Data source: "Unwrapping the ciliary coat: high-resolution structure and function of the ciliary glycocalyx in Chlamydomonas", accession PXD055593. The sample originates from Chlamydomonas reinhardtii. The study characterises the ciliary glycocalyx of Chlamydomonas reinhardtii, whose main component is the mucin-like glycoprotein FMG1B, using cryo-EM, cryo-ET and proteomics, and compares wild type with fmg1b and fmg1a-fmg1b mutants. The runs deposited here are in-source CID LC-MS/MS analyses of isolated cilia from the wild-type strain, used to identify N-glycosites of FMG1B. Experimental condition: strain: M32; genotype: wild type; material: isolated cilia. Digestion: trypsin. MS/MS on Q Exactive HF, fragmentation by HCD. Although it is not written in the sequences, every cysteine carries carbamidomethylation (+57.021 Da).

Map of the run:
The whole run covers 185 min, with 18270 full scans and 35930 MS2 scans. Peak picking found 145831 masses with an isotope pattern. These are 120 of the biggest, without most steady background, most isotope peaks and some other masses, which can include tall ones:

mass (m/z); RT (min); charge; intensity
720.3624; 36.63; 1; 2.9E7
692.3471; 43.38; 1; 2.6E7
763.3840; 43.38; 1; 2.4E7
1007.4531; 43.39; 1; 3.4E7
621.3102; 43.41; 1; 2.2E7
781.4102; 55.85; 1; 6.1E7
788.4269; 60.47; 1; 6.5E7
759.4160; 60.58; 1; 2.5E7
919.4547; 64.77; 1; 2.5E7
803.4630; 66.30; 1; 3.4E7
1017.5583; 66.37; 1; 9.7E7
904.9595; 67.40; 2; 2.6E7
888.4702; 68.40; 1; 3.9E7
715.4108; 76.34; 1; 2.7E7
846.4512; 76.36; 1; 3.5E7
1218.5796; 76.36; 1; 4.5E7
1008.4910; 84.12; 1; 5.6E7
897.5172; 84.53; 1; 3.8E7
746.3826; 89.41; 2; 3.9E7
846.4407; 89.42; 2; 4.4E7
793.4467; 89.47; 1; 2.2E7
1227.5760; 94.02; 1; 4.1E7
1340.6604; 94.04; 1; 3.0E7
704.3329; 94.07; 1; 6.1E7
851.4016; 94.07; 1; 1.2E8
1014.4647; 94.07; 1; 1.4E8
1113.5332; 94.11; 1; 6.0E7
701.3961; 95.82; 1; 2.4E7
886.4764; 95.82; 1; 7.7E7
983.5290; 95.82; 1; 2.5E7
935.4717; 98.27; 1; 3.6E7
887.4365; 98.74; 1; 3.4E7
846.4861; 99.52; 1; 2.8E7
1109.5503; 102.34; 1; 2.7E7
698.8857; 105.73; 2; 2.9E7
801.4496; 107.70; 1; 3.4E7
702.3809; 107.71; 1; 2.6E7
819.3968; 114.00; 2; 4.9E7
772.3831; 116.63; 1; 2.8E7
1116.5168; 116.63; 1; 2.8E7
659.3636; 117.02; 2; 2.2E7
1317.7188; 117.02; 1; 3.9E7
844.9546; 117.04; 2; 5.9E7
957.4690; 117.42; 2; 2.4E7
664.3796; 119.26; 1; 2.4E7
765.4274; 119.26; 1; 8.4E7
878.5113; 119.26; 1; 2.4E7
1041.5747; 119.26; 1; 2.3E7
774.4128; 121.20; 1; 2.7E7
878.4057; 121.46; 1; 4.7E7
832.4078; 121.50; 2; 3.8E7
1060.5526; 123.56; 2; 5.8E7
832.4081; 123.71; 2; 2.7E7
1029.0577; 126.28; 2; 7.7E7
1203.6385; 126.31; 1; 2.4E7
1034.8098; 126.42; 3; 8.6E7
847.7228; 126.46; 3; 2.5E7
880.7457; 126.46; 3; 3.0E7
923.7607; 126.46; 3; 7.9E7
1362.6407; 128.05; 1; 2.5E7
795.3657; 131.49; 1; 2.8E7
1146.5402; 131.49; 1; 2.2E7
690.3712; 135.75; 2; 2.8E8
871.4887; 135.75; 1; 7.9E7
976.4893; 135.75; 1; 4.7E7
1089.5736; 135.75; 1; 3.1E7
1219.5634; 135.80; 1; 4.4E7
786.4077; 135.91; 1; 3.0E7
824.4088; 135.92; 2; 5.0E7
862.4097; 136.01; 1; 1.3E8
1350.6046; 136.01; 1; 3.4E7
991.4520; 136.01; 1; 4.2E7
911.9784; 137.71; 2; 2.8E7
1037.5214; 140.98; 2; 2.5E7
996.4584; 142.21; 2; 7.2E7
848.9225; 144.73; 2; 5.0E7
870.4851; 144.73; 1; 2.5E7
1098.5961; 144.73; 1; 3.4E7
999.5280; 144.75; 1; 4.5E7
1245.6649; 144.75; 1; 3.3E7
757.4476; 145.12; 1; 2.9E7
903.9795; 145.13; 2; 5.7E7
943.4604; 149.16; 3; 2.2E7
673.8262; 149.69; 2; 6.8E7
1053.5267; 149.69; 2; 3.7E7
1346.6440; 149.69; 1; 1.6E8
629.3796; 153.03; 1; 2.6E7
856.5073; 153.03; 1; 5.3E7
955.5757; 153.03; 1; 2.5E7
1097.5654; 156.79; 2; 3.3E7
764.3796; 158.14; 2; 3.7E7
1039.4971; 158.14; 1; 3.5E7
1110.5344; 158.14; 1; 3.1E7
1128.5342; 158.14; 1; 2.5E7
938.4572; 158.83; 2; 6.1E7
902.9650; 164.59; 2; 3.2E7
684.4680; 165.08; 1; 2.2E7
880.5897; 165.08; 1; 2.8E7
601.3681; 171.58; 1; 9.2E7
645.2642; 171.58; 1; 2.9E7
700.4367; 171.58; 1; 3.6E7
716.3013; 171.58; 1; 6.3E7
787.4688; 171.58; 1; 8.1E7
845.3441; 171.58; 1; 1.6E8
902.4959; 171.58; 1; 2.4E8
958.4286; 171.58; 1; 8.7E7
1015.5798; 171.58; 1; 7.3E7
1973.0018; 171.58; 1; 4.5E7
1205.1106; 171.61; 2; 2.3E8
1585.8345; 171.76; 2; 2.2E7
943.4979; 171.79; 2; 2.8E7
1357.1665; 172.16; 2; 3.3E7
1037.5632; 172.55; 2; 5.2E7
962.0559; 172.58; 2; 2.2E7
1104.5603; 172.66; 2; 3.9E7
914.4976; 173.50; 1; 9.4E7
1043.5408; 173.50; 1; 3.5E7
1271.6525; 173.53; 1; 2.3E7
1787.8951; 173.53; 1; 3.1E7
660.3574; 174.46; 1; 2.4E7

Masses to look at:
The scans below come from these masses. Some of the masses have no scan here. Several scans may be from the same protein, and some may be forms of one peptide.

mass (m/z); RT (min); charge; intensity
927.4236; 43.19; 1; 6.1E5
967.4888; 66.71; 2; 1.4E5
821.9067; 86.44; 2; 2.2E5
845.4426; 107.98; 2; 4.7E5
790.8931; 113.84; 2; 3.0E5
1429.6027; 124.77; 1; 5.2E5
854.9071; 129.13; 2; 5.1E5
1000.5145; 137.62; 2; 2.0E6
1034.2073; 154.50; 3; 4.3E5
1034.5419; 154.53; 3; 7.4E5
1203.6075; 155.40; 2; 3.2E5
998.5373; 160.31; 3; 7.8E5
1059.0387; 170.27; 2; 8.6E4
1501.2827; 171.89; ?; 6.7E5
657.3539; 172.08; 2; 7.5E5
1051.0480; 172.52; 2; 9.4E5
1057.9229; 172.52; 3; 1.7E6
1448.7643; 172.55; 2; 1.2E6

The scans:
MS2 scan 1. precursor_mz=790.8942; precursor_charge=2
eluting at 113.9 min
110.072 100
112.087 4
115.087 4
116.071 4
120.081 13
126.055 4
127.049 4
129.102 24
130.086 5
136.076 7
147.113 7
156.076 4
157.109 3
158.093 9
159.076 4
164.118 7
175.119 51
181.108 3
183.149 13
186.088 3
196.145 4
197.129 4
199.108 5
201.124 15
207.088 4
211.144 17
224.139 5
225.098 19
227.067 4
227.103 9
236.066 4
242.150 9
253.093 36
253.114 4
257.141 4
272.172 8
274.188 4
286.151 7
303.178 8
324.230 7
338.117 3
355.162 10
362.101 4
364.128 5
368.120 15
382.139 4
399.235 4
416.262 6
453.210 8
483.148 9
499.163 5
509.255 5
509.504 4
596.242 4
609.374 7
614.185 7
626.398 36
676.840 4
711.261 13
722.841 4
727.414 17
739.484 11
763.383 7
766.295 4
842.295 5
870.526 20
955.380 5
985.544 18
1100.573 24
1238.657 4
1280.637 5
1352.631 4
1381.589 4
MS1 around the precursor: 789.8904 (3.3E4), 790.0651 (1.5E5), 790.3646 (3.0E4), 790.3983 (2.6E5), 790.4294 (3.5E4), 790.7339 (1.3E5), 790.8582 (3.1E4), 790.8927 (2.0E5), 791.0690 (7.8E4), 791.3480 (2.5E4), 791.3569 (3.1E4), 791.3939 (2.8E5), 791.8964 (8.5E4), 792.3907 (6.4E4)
Call: VEDHDDMLPILQR [near certain, 99%]
Protein: Cilia- and flagella-associated protein 61 (CFAP61, A8IF44)
Labelled peaks: 110.07 immonium H | 175.12 y1 | 626.40 y5 | 253.09 internal-DH | 1100.57 y9 | 870.53 y7 | 225.10 internal-DH-CO | 985.54 y8 | 211.14 internal-LP | 201.12 a2 | 368.12 internal-DHD | 183.15 internal-LP-CO | 711.26 b6 | 739.48 y6 | 242.15 internal-LQ | 483.15 internal-DHDD | 158.09 y1-NH3 | 303.18 y2 | 609.37 y5-NH3 | 286.15 y2-NH3 | 324.23 internal-LPI | 416.26 y3 | 364.13 internal-EDH-H2O | 499.16 internal-HDDM | 955.38 b8 | 842.30 b7 | 382.14 internal-EDH | 676.84 y11²⁺ | 399.24 y3-NH3 | 112.09 immonium R-NH3 | 362.10 internal-DDM | 596.24 b5 | 157.11 y1-H2O

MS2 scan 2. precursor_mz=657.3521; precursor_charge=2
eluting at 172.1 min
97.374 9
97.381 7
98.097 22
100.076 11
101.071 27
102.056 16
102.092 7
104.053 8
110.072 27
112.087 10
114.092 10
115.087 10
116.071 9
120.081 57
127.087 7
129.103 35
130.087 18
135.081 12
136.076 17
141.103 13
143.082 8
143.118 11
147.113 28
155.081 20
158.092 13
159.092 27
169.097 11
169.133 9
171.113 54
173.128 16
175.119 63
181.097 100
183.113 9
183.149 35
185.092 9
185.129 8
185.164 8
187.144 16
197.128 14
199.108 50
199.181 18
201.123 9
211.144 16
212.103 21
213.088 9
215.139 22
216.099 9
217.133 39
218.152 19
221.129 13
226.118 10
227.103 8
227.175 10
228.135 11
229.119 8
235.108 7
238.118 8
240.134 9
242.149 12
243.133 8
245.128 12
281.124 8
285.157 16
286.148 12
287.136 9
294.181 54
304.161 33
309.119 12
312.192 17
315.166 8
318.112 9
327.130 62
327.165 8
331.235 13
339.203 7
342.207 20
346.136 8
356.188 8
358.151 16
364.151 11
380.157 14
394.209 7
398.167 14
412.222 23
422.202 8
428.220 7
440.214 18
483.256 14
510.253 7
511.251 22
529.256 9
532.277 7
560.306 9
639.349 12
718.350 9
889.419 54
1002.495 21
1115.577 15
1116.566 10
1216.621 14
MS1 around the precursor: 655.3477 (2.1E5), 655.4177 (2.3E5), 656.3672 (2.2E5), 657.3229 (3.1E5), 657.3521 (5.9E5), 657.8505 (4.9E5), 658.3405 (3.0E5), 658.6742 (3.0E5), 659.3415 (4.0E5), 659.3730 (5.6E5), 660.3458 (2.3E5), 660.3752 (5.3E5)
Call: PTLIGNWVEER [near certain, 99%]
Protein: Uncharacterized protein (CHLRE_02g095149v5, A0A2K3E1X6)
Labelled peaks: 181.10 b2-H2O | 175.12 y1 | 889.42 y7 | 294.18 b3-H2O | 171.11 a2 | 199.11 b2 | 304.16 y2 | 159.09 immonium W | 1002.50 y8 | 312.19 b3 | 285.16 internal-IGN | 102.06 immonium E | 358.15 internal-GNW | 1115.58 y9 | 1216.62 y10 | 158.09 y1-NH3 | 286.15 y2-H2O | 112.09 immonium R-NH3 | 718.35 y5 | 287.14 y2-NH3 | 532.28 y4

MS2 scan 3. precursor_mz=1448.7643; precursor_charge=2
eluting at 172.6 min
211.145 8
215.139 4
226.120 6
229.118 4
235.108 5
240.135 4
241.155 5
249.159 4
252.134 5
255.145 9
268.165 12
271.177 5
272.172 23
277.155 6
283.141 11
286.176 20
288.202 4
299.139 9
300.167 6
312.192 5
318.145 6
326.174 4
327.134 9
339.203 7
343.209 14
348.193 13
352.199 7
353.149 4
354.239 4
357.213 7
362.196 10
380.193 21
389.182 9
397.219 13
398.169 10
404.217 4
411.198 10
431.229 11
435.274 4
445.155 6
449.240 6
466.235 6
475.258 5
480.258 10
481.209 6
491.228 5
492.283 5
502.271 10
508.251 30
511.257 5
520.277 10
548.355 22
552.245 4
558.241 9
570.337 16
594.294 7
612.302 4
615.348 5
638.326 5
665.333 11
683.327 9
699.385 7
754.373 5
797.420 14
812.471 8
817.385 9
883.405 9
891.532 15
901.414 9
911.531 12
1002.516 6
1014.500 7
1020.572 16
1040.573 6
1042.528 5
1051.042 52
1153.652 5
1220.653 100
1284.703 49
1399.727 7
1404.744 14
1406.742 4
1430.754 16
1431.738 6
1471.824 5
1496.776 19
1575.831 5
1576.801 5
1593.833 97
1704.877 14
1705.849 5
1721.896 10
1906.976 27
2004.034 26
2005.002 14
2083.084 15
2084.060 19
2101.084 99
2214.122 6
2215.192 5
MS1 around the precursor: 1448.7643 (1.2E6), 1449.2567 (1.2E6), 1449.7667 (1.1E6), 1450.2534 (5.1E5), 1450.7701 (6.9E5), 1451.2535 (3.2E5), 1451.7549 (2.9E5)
Call: TALYYALPPGQQPPDMLEVLEQVAPR [near certain, 99%]
Protein: Cilia- and flagella-associated protein 61 (CFAP61, A8IF44)
Labelled peaks: 2101.08 y19 | 1593.83 y14 | 1051.04 y19²⁺ | 1284.70 y11 | 508.25 internal-PPGQQ | 1906.98 y17 | 2004.03 y18 | 272.17 y2 | 380.19 internal-PPGQ | 286.18 b3 | 2084.06 y19-NH3 | 1496.78 y13 | 570.34 y5 | 2083.08 y19-H2O | 343.21 y3 | 1704.88 y15-NH3 | 797.42 y14²⁺ | 348.19 internal-ALY | 268.17 b3-H2O | 911.53 y8 | 431.23 b4-H2O | 283.14 internal-PGQ | 665.33 b6-H2O | 411.20 internal-PGQQ | 1721.90 y15 | 398.17 internal-YYA | 255.15 y2-NH3 | 327.13 internal-YY | 299.14 internal-YY-CO | 211.15 internal-LP | 812.47 y7 | 1399.73 y12 | 699.39 y6 | 594.29 b5-H2O | 1002.52 y18²⁺ | 226.12 internal-QP | 449.24 b4 | 1040.57 y9 | 277.16 internal-LY | 511.26 internal-ALYY | 1153.65 y10 | 1576.80 y14-NH3 | 235.11 internal-YA | 252.13 internal-PPG | 1042.53 y19-NH3²⁺ | 1575.83 y14-H2O | 249.16 internal-LY-CO | 612.30 b5 | 229.12 internal-EV

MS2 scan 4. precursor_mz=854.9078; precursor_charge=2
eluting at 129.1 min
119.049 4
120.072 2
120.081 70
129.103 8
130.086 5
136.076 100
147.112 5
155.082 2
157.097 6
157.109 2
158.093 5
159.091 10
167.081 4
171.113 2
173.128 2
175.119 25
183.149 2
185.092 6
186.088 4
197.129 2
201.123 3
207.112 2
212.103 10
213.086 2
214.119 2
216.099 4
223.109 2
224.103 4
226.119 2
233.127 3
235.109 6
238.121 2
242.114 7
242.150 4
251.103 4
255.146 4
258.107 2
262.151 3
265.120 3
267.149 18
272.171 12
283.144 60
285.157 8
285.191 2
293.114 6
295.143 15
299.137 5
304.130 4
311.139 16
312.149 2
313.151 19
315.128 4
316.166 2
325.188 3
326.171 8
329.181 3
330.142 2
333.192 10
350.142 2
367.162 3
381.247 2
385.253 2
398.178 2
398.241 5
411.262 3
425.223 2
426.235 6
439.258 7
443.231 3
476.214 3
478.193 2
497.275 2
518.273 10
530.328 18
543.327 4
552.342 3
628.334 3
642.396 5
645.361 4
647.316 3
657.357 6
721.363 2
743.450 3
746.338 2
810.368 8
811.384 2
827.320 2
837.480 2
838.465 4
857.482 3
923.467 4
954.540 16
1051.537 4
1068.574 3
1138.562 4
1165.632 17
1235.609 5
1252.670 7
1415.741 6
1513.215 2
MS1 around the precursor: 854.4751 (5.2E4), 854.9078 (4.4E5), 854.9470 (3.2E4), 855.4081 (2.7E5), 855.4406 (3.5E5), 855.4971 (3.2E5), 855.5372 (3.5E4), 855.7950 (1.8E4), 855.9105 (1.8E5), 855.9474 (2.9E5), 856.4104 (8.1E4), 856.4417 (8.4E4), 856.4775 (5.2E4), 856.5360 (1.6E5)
Call: FYYPSGAIYEGQWK [near certain, 99%]
Protein: Central apparatus associated protein C1a-18 (CHLRE_17g729850v5, Q45QX6)
Labelled peaks: 136.08 immonium Y | 120.08 immonium F | 283.14 a2 | 313.15 internal-PSGA | 311.14 b2 | 518.27 y4 | 159.09 immonium W | 333.19 y2 | 810.37 y6 | 129.10 y1-H2O | 242.11 internal-PSG | 293.11 internal-YE | 426.24 internal-PSGAI | 185.09 internal-PS | 157.10 internal-PS-CO | 147.11 y1 | 130.09 y1-NH3 | 158.09 internal-GQ-CO | 1235.61 y11 | 167.08 internal-PS-H2O | 186.09 internal-GQ | 1051.54 y9 | 1138.56 y10 | 224.10 internal-PSG-H2O | 923.47 y7 | 242.15 internal-GAI | 216.10 internal-SGA | 315.13 internal-EGQ | 265.12 internal-YE-CO | 647.32 y5 | 329.18 internal-SGAI | 478.19 internal-YEGQ | 316.17 y2-NH3
Probably mixed in: FFYSPNPNTVASLPR (2+, m/z 855.44): 175.12 y1 | 272.17 y2 | 295.14 b2 | 543.33 y5 | 642.40 y6 | 857.48 y8 | 954.54 y9 | 1165.63 y11 | 1252.67 y12

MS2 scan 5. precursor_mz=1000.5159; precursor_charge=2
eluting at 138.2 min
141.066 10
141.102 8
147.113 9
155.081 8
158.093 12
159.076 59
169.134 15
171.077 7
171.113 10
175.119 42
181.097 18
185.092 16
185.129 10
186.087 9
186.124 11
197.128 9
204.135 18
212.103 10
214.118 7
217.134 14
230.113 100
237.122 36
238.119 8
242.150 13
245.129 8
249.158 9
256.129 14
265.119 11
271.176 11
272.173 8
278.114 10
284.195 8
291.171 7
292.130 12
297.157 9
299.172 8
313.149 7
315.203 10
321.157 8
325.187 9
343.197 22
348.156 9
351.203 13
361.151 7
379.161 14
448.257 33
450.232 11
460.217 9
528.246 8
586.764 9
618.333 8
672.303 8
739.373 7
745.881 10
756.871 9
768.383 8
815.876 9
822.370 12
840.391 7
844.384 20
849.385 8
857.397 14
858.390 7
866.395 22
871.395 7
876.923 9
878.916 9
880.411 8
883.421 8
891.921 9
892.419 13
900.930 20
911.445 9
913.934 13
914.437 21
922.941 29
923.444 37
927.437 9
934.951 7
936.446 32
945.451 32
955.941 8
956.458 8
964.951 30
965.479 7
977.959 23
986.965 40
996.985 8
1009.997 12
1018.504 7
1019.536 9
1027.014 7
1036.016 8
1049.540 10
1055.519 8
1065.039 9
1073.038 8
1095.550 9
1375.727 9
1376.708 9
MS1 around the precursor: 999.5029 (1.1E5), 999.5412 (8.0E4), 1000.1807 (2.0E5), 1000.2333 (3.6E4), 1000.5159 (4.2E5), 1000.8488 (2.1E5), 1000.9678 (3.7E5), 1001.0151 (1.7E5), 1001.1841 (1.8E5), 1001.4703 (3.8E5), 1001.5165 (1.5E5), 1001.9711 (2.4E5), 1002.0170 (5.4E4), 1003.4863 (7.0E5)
Call: TYGGVFPGTTTLNTAAPFGK [very likely, 90%]
Protein: Uncharacterized protein (CHLRE_02g095149v5, A0A2K3E1X6)
Labelled peaks: 237.12 a2 | 448.26 y4 | 204.14 y2 | 379.16 b4 | 351.20 y3 | 265.12 b2 | 186.12 y2-H2O | 147.11 y1 | 460.22 b5-H2O | 1375.73 y14 | 880.41 b9 | 361.15 b4-H2O

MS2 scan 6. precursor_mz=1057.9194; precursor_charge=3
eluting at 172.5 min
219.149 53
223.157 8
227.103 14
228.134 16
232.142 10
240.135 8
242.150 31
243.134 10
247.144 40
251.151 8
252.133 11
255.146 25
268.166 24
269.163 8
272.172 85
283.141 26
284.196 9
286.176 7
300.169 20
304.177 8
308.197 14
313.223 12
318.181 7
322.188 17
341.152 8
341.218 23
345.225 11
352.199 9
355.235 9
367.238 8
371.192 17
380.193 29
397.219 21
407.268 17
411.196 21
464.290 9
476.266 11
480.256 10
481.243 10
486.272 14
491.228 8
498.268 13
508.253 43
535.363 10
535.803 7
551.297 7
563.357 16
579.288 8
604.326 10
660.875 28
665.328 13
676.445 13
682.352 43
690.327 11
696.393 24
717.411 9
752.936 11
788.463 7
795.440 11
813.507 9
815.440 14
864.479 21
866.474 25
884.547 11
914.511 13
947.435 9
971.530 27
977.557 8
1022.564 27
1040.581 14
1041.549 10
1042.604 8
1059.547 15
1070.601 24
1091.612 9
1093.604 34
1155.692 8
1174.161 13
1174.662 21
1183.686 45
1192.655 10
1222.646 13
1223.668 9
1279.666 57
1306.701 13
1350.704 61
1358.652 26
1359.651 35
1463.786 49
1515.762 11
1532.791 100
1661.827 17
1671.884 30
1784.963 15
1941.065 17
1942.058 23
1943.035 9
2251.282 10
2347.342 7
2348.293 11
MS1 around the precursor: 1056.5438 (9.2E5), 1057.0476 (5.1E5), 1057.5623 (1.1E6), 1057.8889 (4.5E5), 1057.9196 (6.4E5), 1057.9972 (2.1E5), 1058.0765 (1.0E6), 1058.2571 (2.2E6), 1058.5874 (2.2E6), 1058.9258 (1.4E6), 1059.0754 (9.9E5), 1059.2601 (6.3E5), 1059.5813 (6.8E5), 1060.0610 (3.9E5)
Call: FVAPPGQQPPLVGVLHALAGEAGVALPSPEPR [near certain, 99%]
Protein: Cilia- and flagella-associated protein 61 (CFAP61, A8IF44)
Labelled peaks: 272.17 y2 | 1350.70 y14 | 1279.67 y13 | 219.15 a2 | 1463.79 y15 | 682.35 y6 | 508.25 internal-PPGQQ | 247.14 b2 | 1093.60 y11 | 242.15 internal-LAG | 1671.88 y17 | 380.19 internal-PPGQ | 1022.56 y10 | 283.14 internal-PGQ | 255.15 y2-NH3 | 866.47 y8 | 268.17 internal-VAP | 341.22 internal-GVAL | 1942.06 y20 iso1 | 1174.66 y24²⁺ iso1 | 411.20 internal-PGQQ | 300.17 b3-H2O | 407.27 internal-PPLV | 322.19 internal-LHA | 1941.07 y20 | 371.19 internal-LAGE | 563.36 internal-PPLVGV | 228.13 internal-AGV | 1784.96 y18 | 308.20 internal-PPL | 498.27 y4 | 665.33 y6-NH3 | 1222.65 y12 | 1174.16 y24²⁺ | 252.13 internal-PPG | 795.44 y7 | 481.24 y4-NH3 | 480.26 y4-H2O | 284.20 internal-VAL | 464.29 internal-PPLVG | 367.24 internal-PLVG | 318.18 b3 | 551.30 b6-H2O

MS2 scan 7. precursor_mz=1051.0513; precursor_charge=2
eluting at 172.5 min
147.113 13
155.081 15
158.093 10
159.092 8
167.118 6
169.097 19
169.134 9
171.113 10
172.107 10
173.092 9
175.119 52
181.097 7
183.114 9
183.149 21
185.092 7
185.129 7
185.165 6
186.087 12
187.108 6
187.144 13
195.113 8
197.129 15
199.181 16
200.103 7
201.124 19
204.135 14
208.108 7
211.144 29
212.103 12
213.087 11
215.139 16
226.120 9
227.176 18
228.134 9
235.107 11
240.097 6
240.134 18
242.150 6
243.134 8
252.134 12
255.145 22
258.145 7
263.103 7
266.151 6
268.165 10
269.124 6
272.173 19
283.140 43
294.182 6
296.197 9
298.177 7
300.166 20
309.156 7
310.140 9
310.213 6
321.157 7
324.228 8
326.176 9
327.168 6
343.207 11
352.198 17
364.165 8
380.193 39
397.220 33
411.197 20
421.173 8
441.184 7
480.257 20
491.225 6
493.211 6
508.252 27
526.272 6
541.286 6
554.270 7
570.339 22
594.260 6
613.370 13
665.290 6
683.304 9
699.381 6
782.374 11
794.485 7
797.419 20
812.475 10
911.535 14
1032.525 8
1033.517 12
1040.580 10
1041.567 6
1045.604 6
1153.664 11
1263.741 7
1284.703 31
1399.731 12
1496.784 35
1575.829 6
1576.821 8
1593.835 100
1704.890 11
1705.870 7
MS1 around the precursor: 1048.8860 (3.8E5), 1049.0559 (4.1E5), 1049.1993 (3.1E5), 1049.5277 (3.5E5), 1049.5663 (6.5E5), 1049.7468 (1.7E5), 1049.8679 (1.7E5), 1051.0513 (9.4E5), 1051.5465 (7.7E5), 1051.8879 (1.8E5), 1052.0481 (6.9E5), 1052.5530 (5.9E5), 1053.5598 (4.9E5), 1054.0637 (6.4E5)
Compared with scan 3, the neutral mass is about 795.43 Da lighter. Shared peaks include that scan's y8, y9, y10, y11, y12, y13, y14 and y14²⁺.
Call: PPGQQPPDMLEVLEQVAPR [near certain, 99%]
Protein: Cilia- and flagella-associated protein 61 (CFAP61, A8IF44)
Labelled peaks: 1593.84 y14 | 175.12 y1 | 283.14 internal-PGQ | 380.19 b4 | 1496.78 y13 | 1284.70 y11 | 508.25 b5 | 570.34 y5 | 255.15 y2-NH3 | 411.20 internal-PGQQ | 797.42 y14²⁺ | 480.26 a5 | 272.17 y2 | 352.20 a4 | 911.54 y8 | 252.13 b3 | 1399.73 y12 | 343.21 y3 | 1153.66 y10 | 1704.89 y15-NH3 | 158.09 y1-NH3 | 812.48 y7 | 1040.58 y9 | 268.17 internal-VAP | 683.30 internal-PPDMLE | 310.14 internal-PPD | 195.11 b2 | 1576.82 y14-NH3 | 554.27 internal-PPDML | 441.18 internal-PPDM | 491.23 b5-NH3 | 1575.83 y14-H2O | 167.12 a2 | 699.38 y6

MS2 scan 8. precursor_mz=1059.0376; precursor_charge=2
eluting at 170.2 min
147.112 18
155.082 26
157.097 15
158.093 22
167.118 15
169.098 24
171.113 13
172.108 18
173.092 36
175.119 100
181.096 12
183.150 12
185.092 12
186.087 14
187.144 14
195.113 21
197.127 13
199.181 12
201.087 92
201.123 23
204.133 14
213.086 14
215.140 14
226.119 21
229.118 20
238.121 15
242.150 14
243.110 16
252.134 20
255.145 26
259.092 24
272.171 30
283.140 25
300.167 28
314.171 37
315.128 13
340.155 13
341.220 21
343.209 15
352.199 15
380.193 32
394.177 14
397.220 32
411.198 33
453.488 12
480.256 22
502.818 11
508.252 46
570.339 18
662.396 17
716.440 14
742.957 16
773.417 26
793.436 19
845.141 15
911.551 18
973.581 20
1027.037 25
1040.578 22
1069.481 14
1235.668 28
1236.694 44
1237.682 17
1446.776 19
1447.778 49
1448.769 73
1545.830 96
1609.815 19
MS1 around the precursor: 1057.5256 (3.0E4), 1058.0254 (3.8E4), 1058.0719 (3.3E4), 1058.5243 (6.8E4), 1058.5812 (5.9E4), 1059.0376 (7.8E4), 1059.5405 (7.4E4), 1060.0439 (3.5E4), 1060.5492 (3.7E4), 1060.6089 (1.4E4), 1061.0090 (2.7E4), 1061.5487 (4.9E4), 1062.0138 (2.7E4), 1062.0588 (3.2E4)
Against scan 7, the neutral mass is about 15.97 Da heavier. Shared peaks include that scan's b3, b4, b5, y1, y2, y3, y5 and y9. Moved by the same mass: that scan's y14 to 1609.82.
Call: PPGQQPPDM(ox)LEVLEQVAPR [near certain, 99%]
Protein: Cilia- and flagella-associated protein 61 (CFAP61, A8IF44)
Labelled peaks: 175.12 y1 | 1545.83 y14-CH4SO | 1448.77 y13-CH4SO | 508.25 b5 | 1236.69 y11-CH4SO | 411.20 internal-PGQQ | 380.19 b4 | 272.17 y2 | 255.15 y2-NH3 | 283.14 internal-PGQ | 1027.04 prec-CH4SO²⁺ | 1040.58 y9 | 158.09 y1-NH3 | 480.26 a5 | 195.11 b2 | 252.13 b3 | 1609.82 y14 | 570.34 y5 | 343.21 y3 | 352.20 a4 | 167.12 a2

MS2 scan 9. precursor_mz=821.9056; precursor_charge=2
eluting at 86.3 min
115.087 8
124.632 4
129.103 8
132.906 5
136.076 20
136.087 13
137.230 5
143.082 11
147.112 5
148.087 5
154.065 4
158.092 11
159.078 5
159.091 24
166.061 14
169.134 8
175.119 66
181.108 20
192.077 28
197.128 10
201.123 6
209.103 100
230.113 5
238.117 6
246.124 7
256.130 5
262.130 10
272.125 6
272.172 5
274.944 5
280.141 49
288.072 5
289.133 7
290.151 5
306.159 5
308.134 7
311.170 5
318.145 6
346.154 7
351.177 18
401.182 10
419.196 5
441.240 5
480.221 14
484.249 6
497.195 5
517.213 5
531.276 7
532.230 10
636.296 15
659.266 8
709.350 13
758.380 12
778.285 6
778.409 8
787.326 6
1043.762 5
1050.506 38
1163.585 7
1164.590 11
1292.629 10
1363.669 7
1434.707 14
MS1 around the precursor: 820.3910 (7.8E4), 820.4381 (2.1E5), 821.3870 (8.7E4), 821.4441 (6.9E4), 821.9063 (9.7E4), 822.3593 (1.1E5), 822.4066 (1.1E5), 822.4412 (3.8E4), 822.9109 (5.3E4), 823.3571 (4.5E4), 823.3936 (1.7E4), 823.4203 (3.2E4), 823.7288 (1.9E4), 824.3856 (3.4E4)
Call: AHAAELPGYTMPSAAR [very likely, 90%]
Protein: Cilia- and flagella-associated protein 61 (CFAP61, A8IF44)
Labelled peaks: 209.10 b2 | 175.12 y1 | 280.14 b3 | 1050.51 y10 | 181.11 a2 | 136.08 immonium Y | 351.18 b4 | 1434.71 y14 | 480.22 b5 | 709.35 y14-NH3²⁺ | 143.08 internal-AA | 158.09 y1-NH3 | 1292.63 y12 | 262.13 b3-H2O | 115.09 internal-AA-CO | 1163.59 y11 | 1363.67 y13 | 484.25 y5-NH3 | 238.12 internal-PSA-H2O | 272.13 internal-AAE | 318.15 internal-PGY | 419.20 internal-PGYT | 230.11 internal-SAA | 159.08 internal-SA | 256.13 internal-PSA

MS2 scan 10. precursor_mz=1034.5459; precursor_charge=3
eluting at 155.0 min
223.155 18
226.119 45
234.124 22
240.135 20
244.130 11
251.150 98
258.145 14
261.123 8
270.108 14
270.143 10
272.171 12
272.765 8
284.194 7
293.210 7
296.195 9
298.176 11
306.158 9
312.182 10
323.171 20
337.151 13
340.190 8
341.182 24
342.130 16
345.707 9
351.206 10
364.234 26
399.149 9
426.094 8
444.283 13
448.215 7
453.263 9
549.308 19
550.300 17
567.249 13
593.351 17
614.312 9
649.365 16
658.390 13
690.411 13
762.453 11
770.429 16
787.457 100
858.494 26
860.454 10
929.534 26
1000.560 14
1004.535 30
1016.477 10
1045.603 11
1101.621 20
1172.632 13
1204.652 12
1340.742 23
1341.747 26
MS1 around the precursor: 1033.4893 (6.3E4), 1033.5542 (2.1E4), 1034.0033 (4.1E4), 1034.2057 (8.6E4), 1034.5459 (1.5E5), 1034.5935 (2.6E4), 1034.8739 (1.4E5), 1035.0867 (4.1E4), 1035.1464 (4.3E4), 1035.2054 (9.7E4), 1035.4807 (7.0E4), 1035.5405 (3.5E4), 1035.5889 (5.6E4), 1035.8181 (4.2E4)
Call: LASSLVSFFNAGPDEPQPAATAAAPPPALHR isolated at M+1 [very likely, 85%]; or anything else [long shot, 15%]
Protein: Cilia- and flagella-associated protein 61 (CFAP61, A8IF44)
Labelled peaks: 787.46 y7 | 226.12 internal-AGP | 858.49 y8 | 929.53 y9 | 1341.75 y14 iso1 | 341.18 b4-H2O | 1340.74 y14 | 240.14 internal-PAA | 323.17 internal-PQP | 1101.62 y11 | 593.35 y5 | 770.43 y7-NH3 | 342.13 internal-PDE | 1000.56 y10 | 270.11 internal-GPD | 690.41 y6 | 658.39 b7 | 244.13 internal-AAT | 312.18 y2 | 399.15 internal-GPDE | 345.71 y6²⁺

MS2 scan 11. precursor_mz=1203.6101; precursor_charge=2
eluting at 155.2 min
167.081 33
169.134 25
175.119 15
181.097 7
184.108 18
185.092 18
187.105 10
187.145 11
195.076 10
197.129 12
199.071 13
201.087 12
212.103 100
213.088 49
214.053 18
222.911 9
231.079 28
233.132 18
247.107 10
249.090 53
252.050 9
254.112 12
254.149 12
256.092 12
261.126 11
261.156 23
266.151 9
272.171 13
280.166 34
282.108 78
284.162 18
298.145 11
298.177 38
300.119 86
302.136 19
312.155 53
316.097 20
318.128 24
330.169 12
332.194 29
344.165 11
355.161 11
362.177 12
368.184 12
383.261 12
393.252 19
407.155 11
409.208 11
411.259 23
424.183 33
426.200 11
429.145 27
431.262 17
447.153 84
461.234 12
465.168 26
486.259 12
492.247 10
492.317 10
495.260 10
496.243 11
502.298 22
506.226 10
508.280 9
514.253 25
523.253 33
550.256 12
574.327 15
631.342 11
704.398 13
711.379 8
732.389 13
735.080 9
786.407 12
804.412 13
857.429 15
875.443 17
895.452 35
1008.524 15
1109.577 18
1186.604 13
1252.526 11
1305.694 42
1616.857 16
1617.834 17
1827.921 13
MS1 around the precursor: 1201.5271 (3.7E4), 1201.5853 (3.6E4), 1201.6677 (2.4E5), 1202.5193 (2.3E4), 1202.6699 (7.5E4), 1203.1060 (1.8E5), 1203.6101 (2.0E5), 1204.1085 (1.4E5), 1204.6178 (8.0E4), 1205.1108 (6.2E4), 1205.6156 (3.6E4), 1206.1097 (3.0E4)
Call: DTTM(ox)LPNPDVPVTIYTEAVANK isolated at M+1 [near certain, 99%]
Protein: Uncharacterized protein (CHLRE_02g095149v5, A0A2K3E1X6)
Labelled peaks: 300.12 b3-H2O | 447.15 b4-H2O | 312.16 internal-PDV | 1305.69 y12 | 298.18 internal-PVT | 895.45 y8 | 280.17 internal-PVT-H2O | 523.25 internal-PNPDV | 424.18 internal-PNPD | 332.19 y3 | 465.17 b4 | 514.25 b5-CH4SO | 318.13 b3 | 411.26 internal-PVTI | 261.16 y2 | 502.30 y5 | 302.14 internal-TEA | 1109.58 y10 | 431.26 y4 | 1616.86 y15 | 574.33 internal-PVTIY | 857.43 y16-NH3²⁺ | 1008.52 y9 | 732.39 y7 | 199.07 b2-H2O | 362.18 internal-TM(ox)L | 631.34 y6 | 409.21 internal-PDVP | 344.17 internal-TM(ox)L-H2O | 426.20 internal-NPDV | 508.28 internal-PDVPV

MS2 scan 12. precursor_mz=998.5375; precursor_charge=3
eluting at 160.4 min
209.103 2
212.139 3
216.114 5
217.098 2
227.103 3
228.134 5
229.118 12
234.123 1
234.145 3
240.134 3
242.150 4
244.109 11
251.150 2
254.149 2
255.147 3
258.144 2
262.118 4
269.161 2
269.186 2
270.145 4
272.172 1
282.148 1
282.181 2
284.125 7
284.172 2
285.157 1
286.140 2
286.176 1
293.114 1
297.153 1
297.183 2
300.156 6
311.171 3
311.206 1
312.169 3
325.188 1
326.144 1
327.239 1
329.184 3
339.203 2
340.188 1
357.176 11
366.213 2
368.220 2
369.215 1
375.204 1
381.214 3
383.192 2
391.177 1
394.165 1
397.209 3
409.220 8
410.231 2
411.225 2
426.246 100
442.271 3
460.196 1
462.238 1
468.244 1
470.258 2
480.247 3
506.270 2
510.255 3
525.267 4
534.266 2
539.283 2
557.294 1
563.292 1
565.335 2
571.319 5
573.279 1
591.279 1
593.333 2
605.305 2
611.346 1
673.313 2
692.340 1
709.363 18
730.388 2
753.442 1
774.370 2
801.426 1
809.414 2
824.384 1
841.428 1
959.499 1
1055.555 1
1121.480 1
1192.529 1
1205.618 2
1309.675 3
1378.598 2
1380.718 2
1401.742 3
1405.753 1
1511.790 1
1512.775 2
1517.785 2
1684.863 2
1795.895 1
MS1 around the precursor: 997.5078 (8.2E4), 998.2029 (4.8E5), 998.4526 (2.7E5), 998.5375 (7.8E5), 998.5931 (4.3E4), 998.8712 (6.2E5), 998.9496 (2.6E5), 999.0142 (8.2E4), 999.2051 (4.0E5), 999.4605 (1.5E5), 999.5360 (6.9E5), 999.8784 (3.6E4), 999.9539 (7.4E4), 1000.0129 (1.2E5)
Call: DLAGLSVVQPVGPELHASATLIDPADPGPR isolated at M+1 [very likely, 90%]
Protein: Cilia- and flagella-associated protein 61 (CFAP61, A8IF44)
Labelled peaks: 426.25 y4 | 709.36 y7 | 229.12 b2 | 357.18 b4 | 409.22 y4-NH3 | 284.13 internal-GPE | 300.16 b3 | 228.13 internal-VQ | 242.15 internal-LAG | 227.10 internal-PE | 480.25 internal-PVGPE | 255.15 y2-NH3 | 329.18 a4 | 312.17 y3-NH3 | 397.21 internal-GPEL | 1309.68 y13 | 240.13 internal-GLS-H2O | 254.15 internal-PVG | 539.28 b6-H2O | 1517.79 y15 | 470.26 b5 | 593.33 internal-PVGPEL | 1380.72 y14 | 258.14 internal-GLS | 383.19 internal-VGPE | 209.10 internal-HA | 1205.62 y12-NH3 | 251.15 internal-LH | 340.19 internal-PEL | 325.19 internal-VQP | 692.34 y7-NH3 | 824.38 y8 | 557.29 b6 | 272.17 y2 | 1055.56 y21²⁺ | 282.15 b3-H2O | 286.18 internal-SVV

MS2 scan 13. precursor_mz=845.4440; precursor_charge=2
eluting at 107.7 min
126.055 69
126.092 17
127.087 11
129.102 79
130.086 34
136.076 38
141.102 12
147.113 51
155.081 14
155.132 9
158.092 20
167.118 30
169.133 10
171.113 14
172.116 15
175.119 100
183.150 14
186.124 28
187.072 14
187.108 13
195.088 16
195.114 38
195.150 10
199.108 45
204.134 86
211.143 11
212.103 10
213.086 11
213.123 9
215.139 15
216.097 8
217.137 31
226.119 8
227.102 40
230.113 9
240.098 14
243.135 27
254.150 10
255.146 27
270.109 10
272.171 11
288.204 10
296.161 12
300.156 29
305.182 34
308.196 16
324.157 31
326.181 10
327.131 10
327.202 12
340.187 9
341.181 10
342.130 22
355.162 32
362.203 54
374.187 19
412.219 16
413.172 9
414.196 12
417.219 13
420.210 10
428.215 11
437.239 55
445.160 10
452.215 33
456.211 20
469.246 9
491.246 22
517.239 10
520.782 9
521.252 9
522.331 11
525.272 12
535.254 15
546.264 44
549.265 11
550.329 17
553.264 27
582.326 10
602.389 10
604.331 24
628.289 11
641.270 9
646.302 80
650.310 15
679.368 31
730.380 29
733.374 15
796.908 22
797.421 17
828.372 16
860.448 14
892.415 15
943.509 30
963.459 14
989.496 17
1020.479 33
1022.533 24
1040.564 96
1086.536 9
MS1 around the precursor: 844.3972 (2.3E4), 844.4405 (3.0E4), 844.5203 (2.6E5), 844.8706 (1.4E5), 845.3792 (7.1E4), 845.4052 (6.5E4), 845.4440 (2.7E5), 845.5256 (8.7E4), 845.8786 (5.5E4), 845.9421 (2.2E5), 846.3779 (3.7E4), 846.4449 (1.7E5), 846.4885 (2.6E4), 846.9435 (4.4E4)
Call: PPPEQTPPLELEGTGK [near certain, 99%]
Protein: Central apparatus associated protein C1a-18 (CHLRE_17g729850v5, Q45QX6)
Labelled peaks: 1040.56 y10 | 204.13 y2 | 129.10 y1-H2O | 437.24 internal-PPLE | 362.20 y4 | 147.11 y1 | 195.11 b2 | 305.18 y3 | 130.09 y1-NH3 | 452.22 internal-PPEQ | 355.16 internal-PEQ | 324.16 internal-PPE | 679.37 internal-PPLELE | 167.12 a2 | 943.51 y9 | 300.16 internal-LEG | 186.12 y2-H2O | 553.26 internal-PPEQT | 604.33 y6 | 491.25 y5 | 796.91 y15²⁺ | 456.21 internal-PEQT | 308.20 internal-PPL | 733.37 y7 | 650.31 b6 | 187.11 y2-NH3 | 296.16 internal-TPP | 549.27 b5 | 1086.54 b10 | 340.19 internal-PLE | 520.78 y10²⁺ | 216.10 internal-GTG

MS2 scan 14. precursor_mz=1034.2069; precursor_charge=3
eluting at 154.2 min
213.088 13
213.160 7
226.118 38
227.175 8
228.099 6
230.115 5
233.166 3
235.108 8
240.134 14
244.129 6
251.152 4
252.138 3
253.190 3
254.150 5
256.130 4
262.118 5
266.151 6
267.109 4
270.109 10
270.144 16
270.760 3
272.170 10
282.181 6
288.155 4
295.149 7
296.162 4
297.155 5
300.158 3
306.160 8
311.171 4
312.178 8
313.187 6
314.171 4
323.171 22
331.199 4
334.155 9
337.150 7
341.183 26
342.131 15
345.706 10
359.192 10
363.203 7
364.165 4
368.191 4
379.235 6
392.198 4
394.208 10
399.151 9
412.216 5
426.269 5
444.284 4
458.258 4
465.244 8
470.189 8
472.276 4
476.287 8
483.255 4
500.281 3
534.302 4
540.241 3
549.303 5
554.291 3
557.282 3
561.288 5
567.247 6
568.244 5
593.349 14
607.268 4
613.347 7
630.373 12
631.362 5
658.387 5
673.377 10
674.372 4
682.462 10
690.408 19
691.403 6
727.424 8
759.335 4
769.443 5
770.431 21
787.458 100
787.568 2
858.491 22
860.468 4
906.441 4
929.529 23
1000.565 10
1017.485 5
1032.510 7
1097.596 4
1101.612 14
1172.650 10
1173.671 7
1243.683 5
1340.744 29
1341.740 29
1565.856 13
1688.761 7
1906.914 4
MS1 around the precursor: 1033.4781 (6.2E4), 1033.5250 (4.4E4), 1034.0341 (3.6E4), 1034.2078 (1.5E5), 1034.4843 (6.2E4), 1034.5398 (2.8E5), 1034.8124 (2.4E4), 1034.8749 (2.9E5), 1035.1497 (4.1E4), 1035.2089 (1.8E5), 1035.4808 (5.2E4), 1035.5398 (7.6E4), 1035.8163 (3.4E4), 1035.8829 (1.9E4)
Call: LASSLVSFFNAGPDEPQPAATAAAPPPALHR [near certain, 99%]
Protein: Cilia- and flagella-associated protein 61 (CFAP61, A8IF44)
Labelled peaks: 787.46 y7 | 226.12 internal-PQ | 1341.74 y14 iso1 | 1340.74 y14 | 341.18 b4-H2O | 929.53 y9 | 858.49 y8 | 323.17 internal-PQP | 770.43 y7-NH3 | 690.41 y6 | 270.14 internal-SSL-H2O | 342.13 internal-PDE | 240.13 internal-PAA | 1101.61 y11 | 593.35 y5 | 213.09 internal-PD | 1565.86 y16 | 1172.65 y12 | 359.19 b4 | 345.71 y6²⁺ | 394.21 internal-PQPA | 1000.57 y10 | 673.38 y6-NH3 | 270.11 internal-GPD | 399.15 internal-GPDE | 470.19 internal-DEPQ | 476.29 internal-PPPAL | 465.24 internal-PQPAA | 312.18 y2 | 235.11 internal-SF | 613.35 y13-H2O²⁺ | 363.20 internal-APPP | 213.16 internal-LV | 295.15 y2-NH3 | 379.24 internal-PPAL | 244.13 internal-AAT | 266.15 internal-APP | 282.18 internal-PAL | 262.12 internal-FN | 1243.68 y13 | 412.22 internal-PAATA | 297.16 internal-QPA | 254.15 b3-H2O | 472.28 b5 | 311.17 internal-AAAP | 444.28 a5 | 288.16 internal-SSL | 331.20 a4 | 368.19 internal-QPAA | 483.26 internal-PAATAA | 251.15 internal-LH

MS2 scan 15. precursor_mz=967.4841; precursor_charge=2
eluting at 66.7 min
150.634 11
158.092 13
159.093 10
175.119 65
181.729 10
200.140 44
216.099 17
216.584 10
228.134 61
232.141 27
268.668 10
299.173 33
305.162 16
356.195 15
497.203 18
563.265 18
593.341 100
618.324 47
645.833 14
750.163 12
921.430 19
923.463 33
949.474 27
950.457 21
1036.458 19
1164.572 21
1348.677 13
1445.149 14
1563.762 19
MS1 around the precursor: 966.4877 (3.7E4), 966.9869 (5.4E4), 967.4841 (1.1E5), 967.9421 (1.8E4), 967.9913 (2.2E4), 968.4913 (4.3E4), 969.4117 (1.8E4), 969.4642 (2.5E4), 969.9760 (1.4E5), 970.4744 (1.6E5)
Call: NLAASQALKDTSDGTSPTR isolated at M+1 [very likely, 95%]; or NLAASQ(deam)ALKDTSDGTSPTR [long shot, 5%]
Protein: Uncharacterized protein (CHLRE_02g095149v5, A0A2K3E1X6)
Labelled peaks (best match): 175.12 y1 | 228.13 b2 | 618.32 y6 | 200.14 a2 | 299.17 b3 | 1563.76 y15 | 921.43 y9 | 1036.46 y10 | 216.10 internal-SQ | 356.20 y3-NH3 | 1348.68 y13 | 158.09 y1-NH3

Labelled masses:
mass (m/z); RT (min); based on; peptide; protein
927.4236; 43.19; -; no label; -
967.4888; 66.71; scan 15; NLAASQALKDTSDGTSPTR isolated at M+1; Uncharacterized protein (A0A2K3E1X6)
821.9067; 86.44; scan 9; AHAAELPGYTMPSAAR; CFAP61
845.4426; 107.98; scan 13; PPPEQTPPLELEGTGK; Central apparatus associated protein C1a-18 (Q45QX6)
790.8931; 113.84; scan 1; VEDHDDMLPILQR; CFAP61
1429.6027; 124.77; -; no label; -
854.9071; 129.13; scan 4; FYYPSGAIYEGQWK; Central apparatus associated protein C1a-18 (Q45QX6)
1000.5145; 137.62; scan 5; TYGGVFPGTTTLNTAAPFGK; Uncharacterized protein (A0A2K3E1X6)
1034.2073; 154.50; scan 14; LASSLVSFFNAGPDEPQPAATAAAPPPALHR; CFAP61
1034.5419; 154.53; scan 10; LASSLVSFFNAGPDEPQPAATAAAPPPALHR isolated at M+1; CFAP61
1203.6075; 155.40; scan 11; DTTM(ox)LPNPDVPVTIYTEAVANK isolated at M+1; Uncharacterized protein (A0A2K3E1X6)
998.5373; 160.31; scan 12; DLAGLSVVQPVGPELHASATLIDPADPGPR isolated at M+1; CFAP61
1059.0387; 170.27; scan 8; PPGQQPPDM(ox)LEVLEQVAPR; CFAP61
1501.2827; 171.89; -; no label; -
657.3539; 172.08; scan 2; PTLIGNWVEER; Uncharacterized protein (A0A2K3E1X6)
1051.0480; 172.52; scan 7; PPGQQPPDMLEVLEQVAPR; CFAP61
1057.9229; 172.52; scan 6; FVAPPGQQPPLVGVLHALAGEAGVALPSPEPR; CFAP61
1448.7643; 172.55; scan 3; TALYYALPPGQQPPDMLEVLEQVAPR; CFAP61

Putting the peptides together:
- Scans 1, 3, 6, 7, 8, 9, 10, 12 and 14: 7 peptides of Cilia- and flagella-associated protein 61 (CFAP61, A8IF44). These scans cover residues 174-186, 584-609, 804-865, 943-973 and 1131-1146 of its 1147 residues.
- Scans 2, 5, 11 and 15: 4 peptides of Uncharacterized protein (CHLRE_02g095149v5, A0A2K3E1X6). These scans cover residues 18-28, 39-57 and 209-250 of its 268 residues.
- Scans 4 and 13: 2 peptides of Central apparatus associated protein C1a-18 (CHLRE_17g729850v5, Q45QX6). These scans cover residues 9-38 of its 173 residues.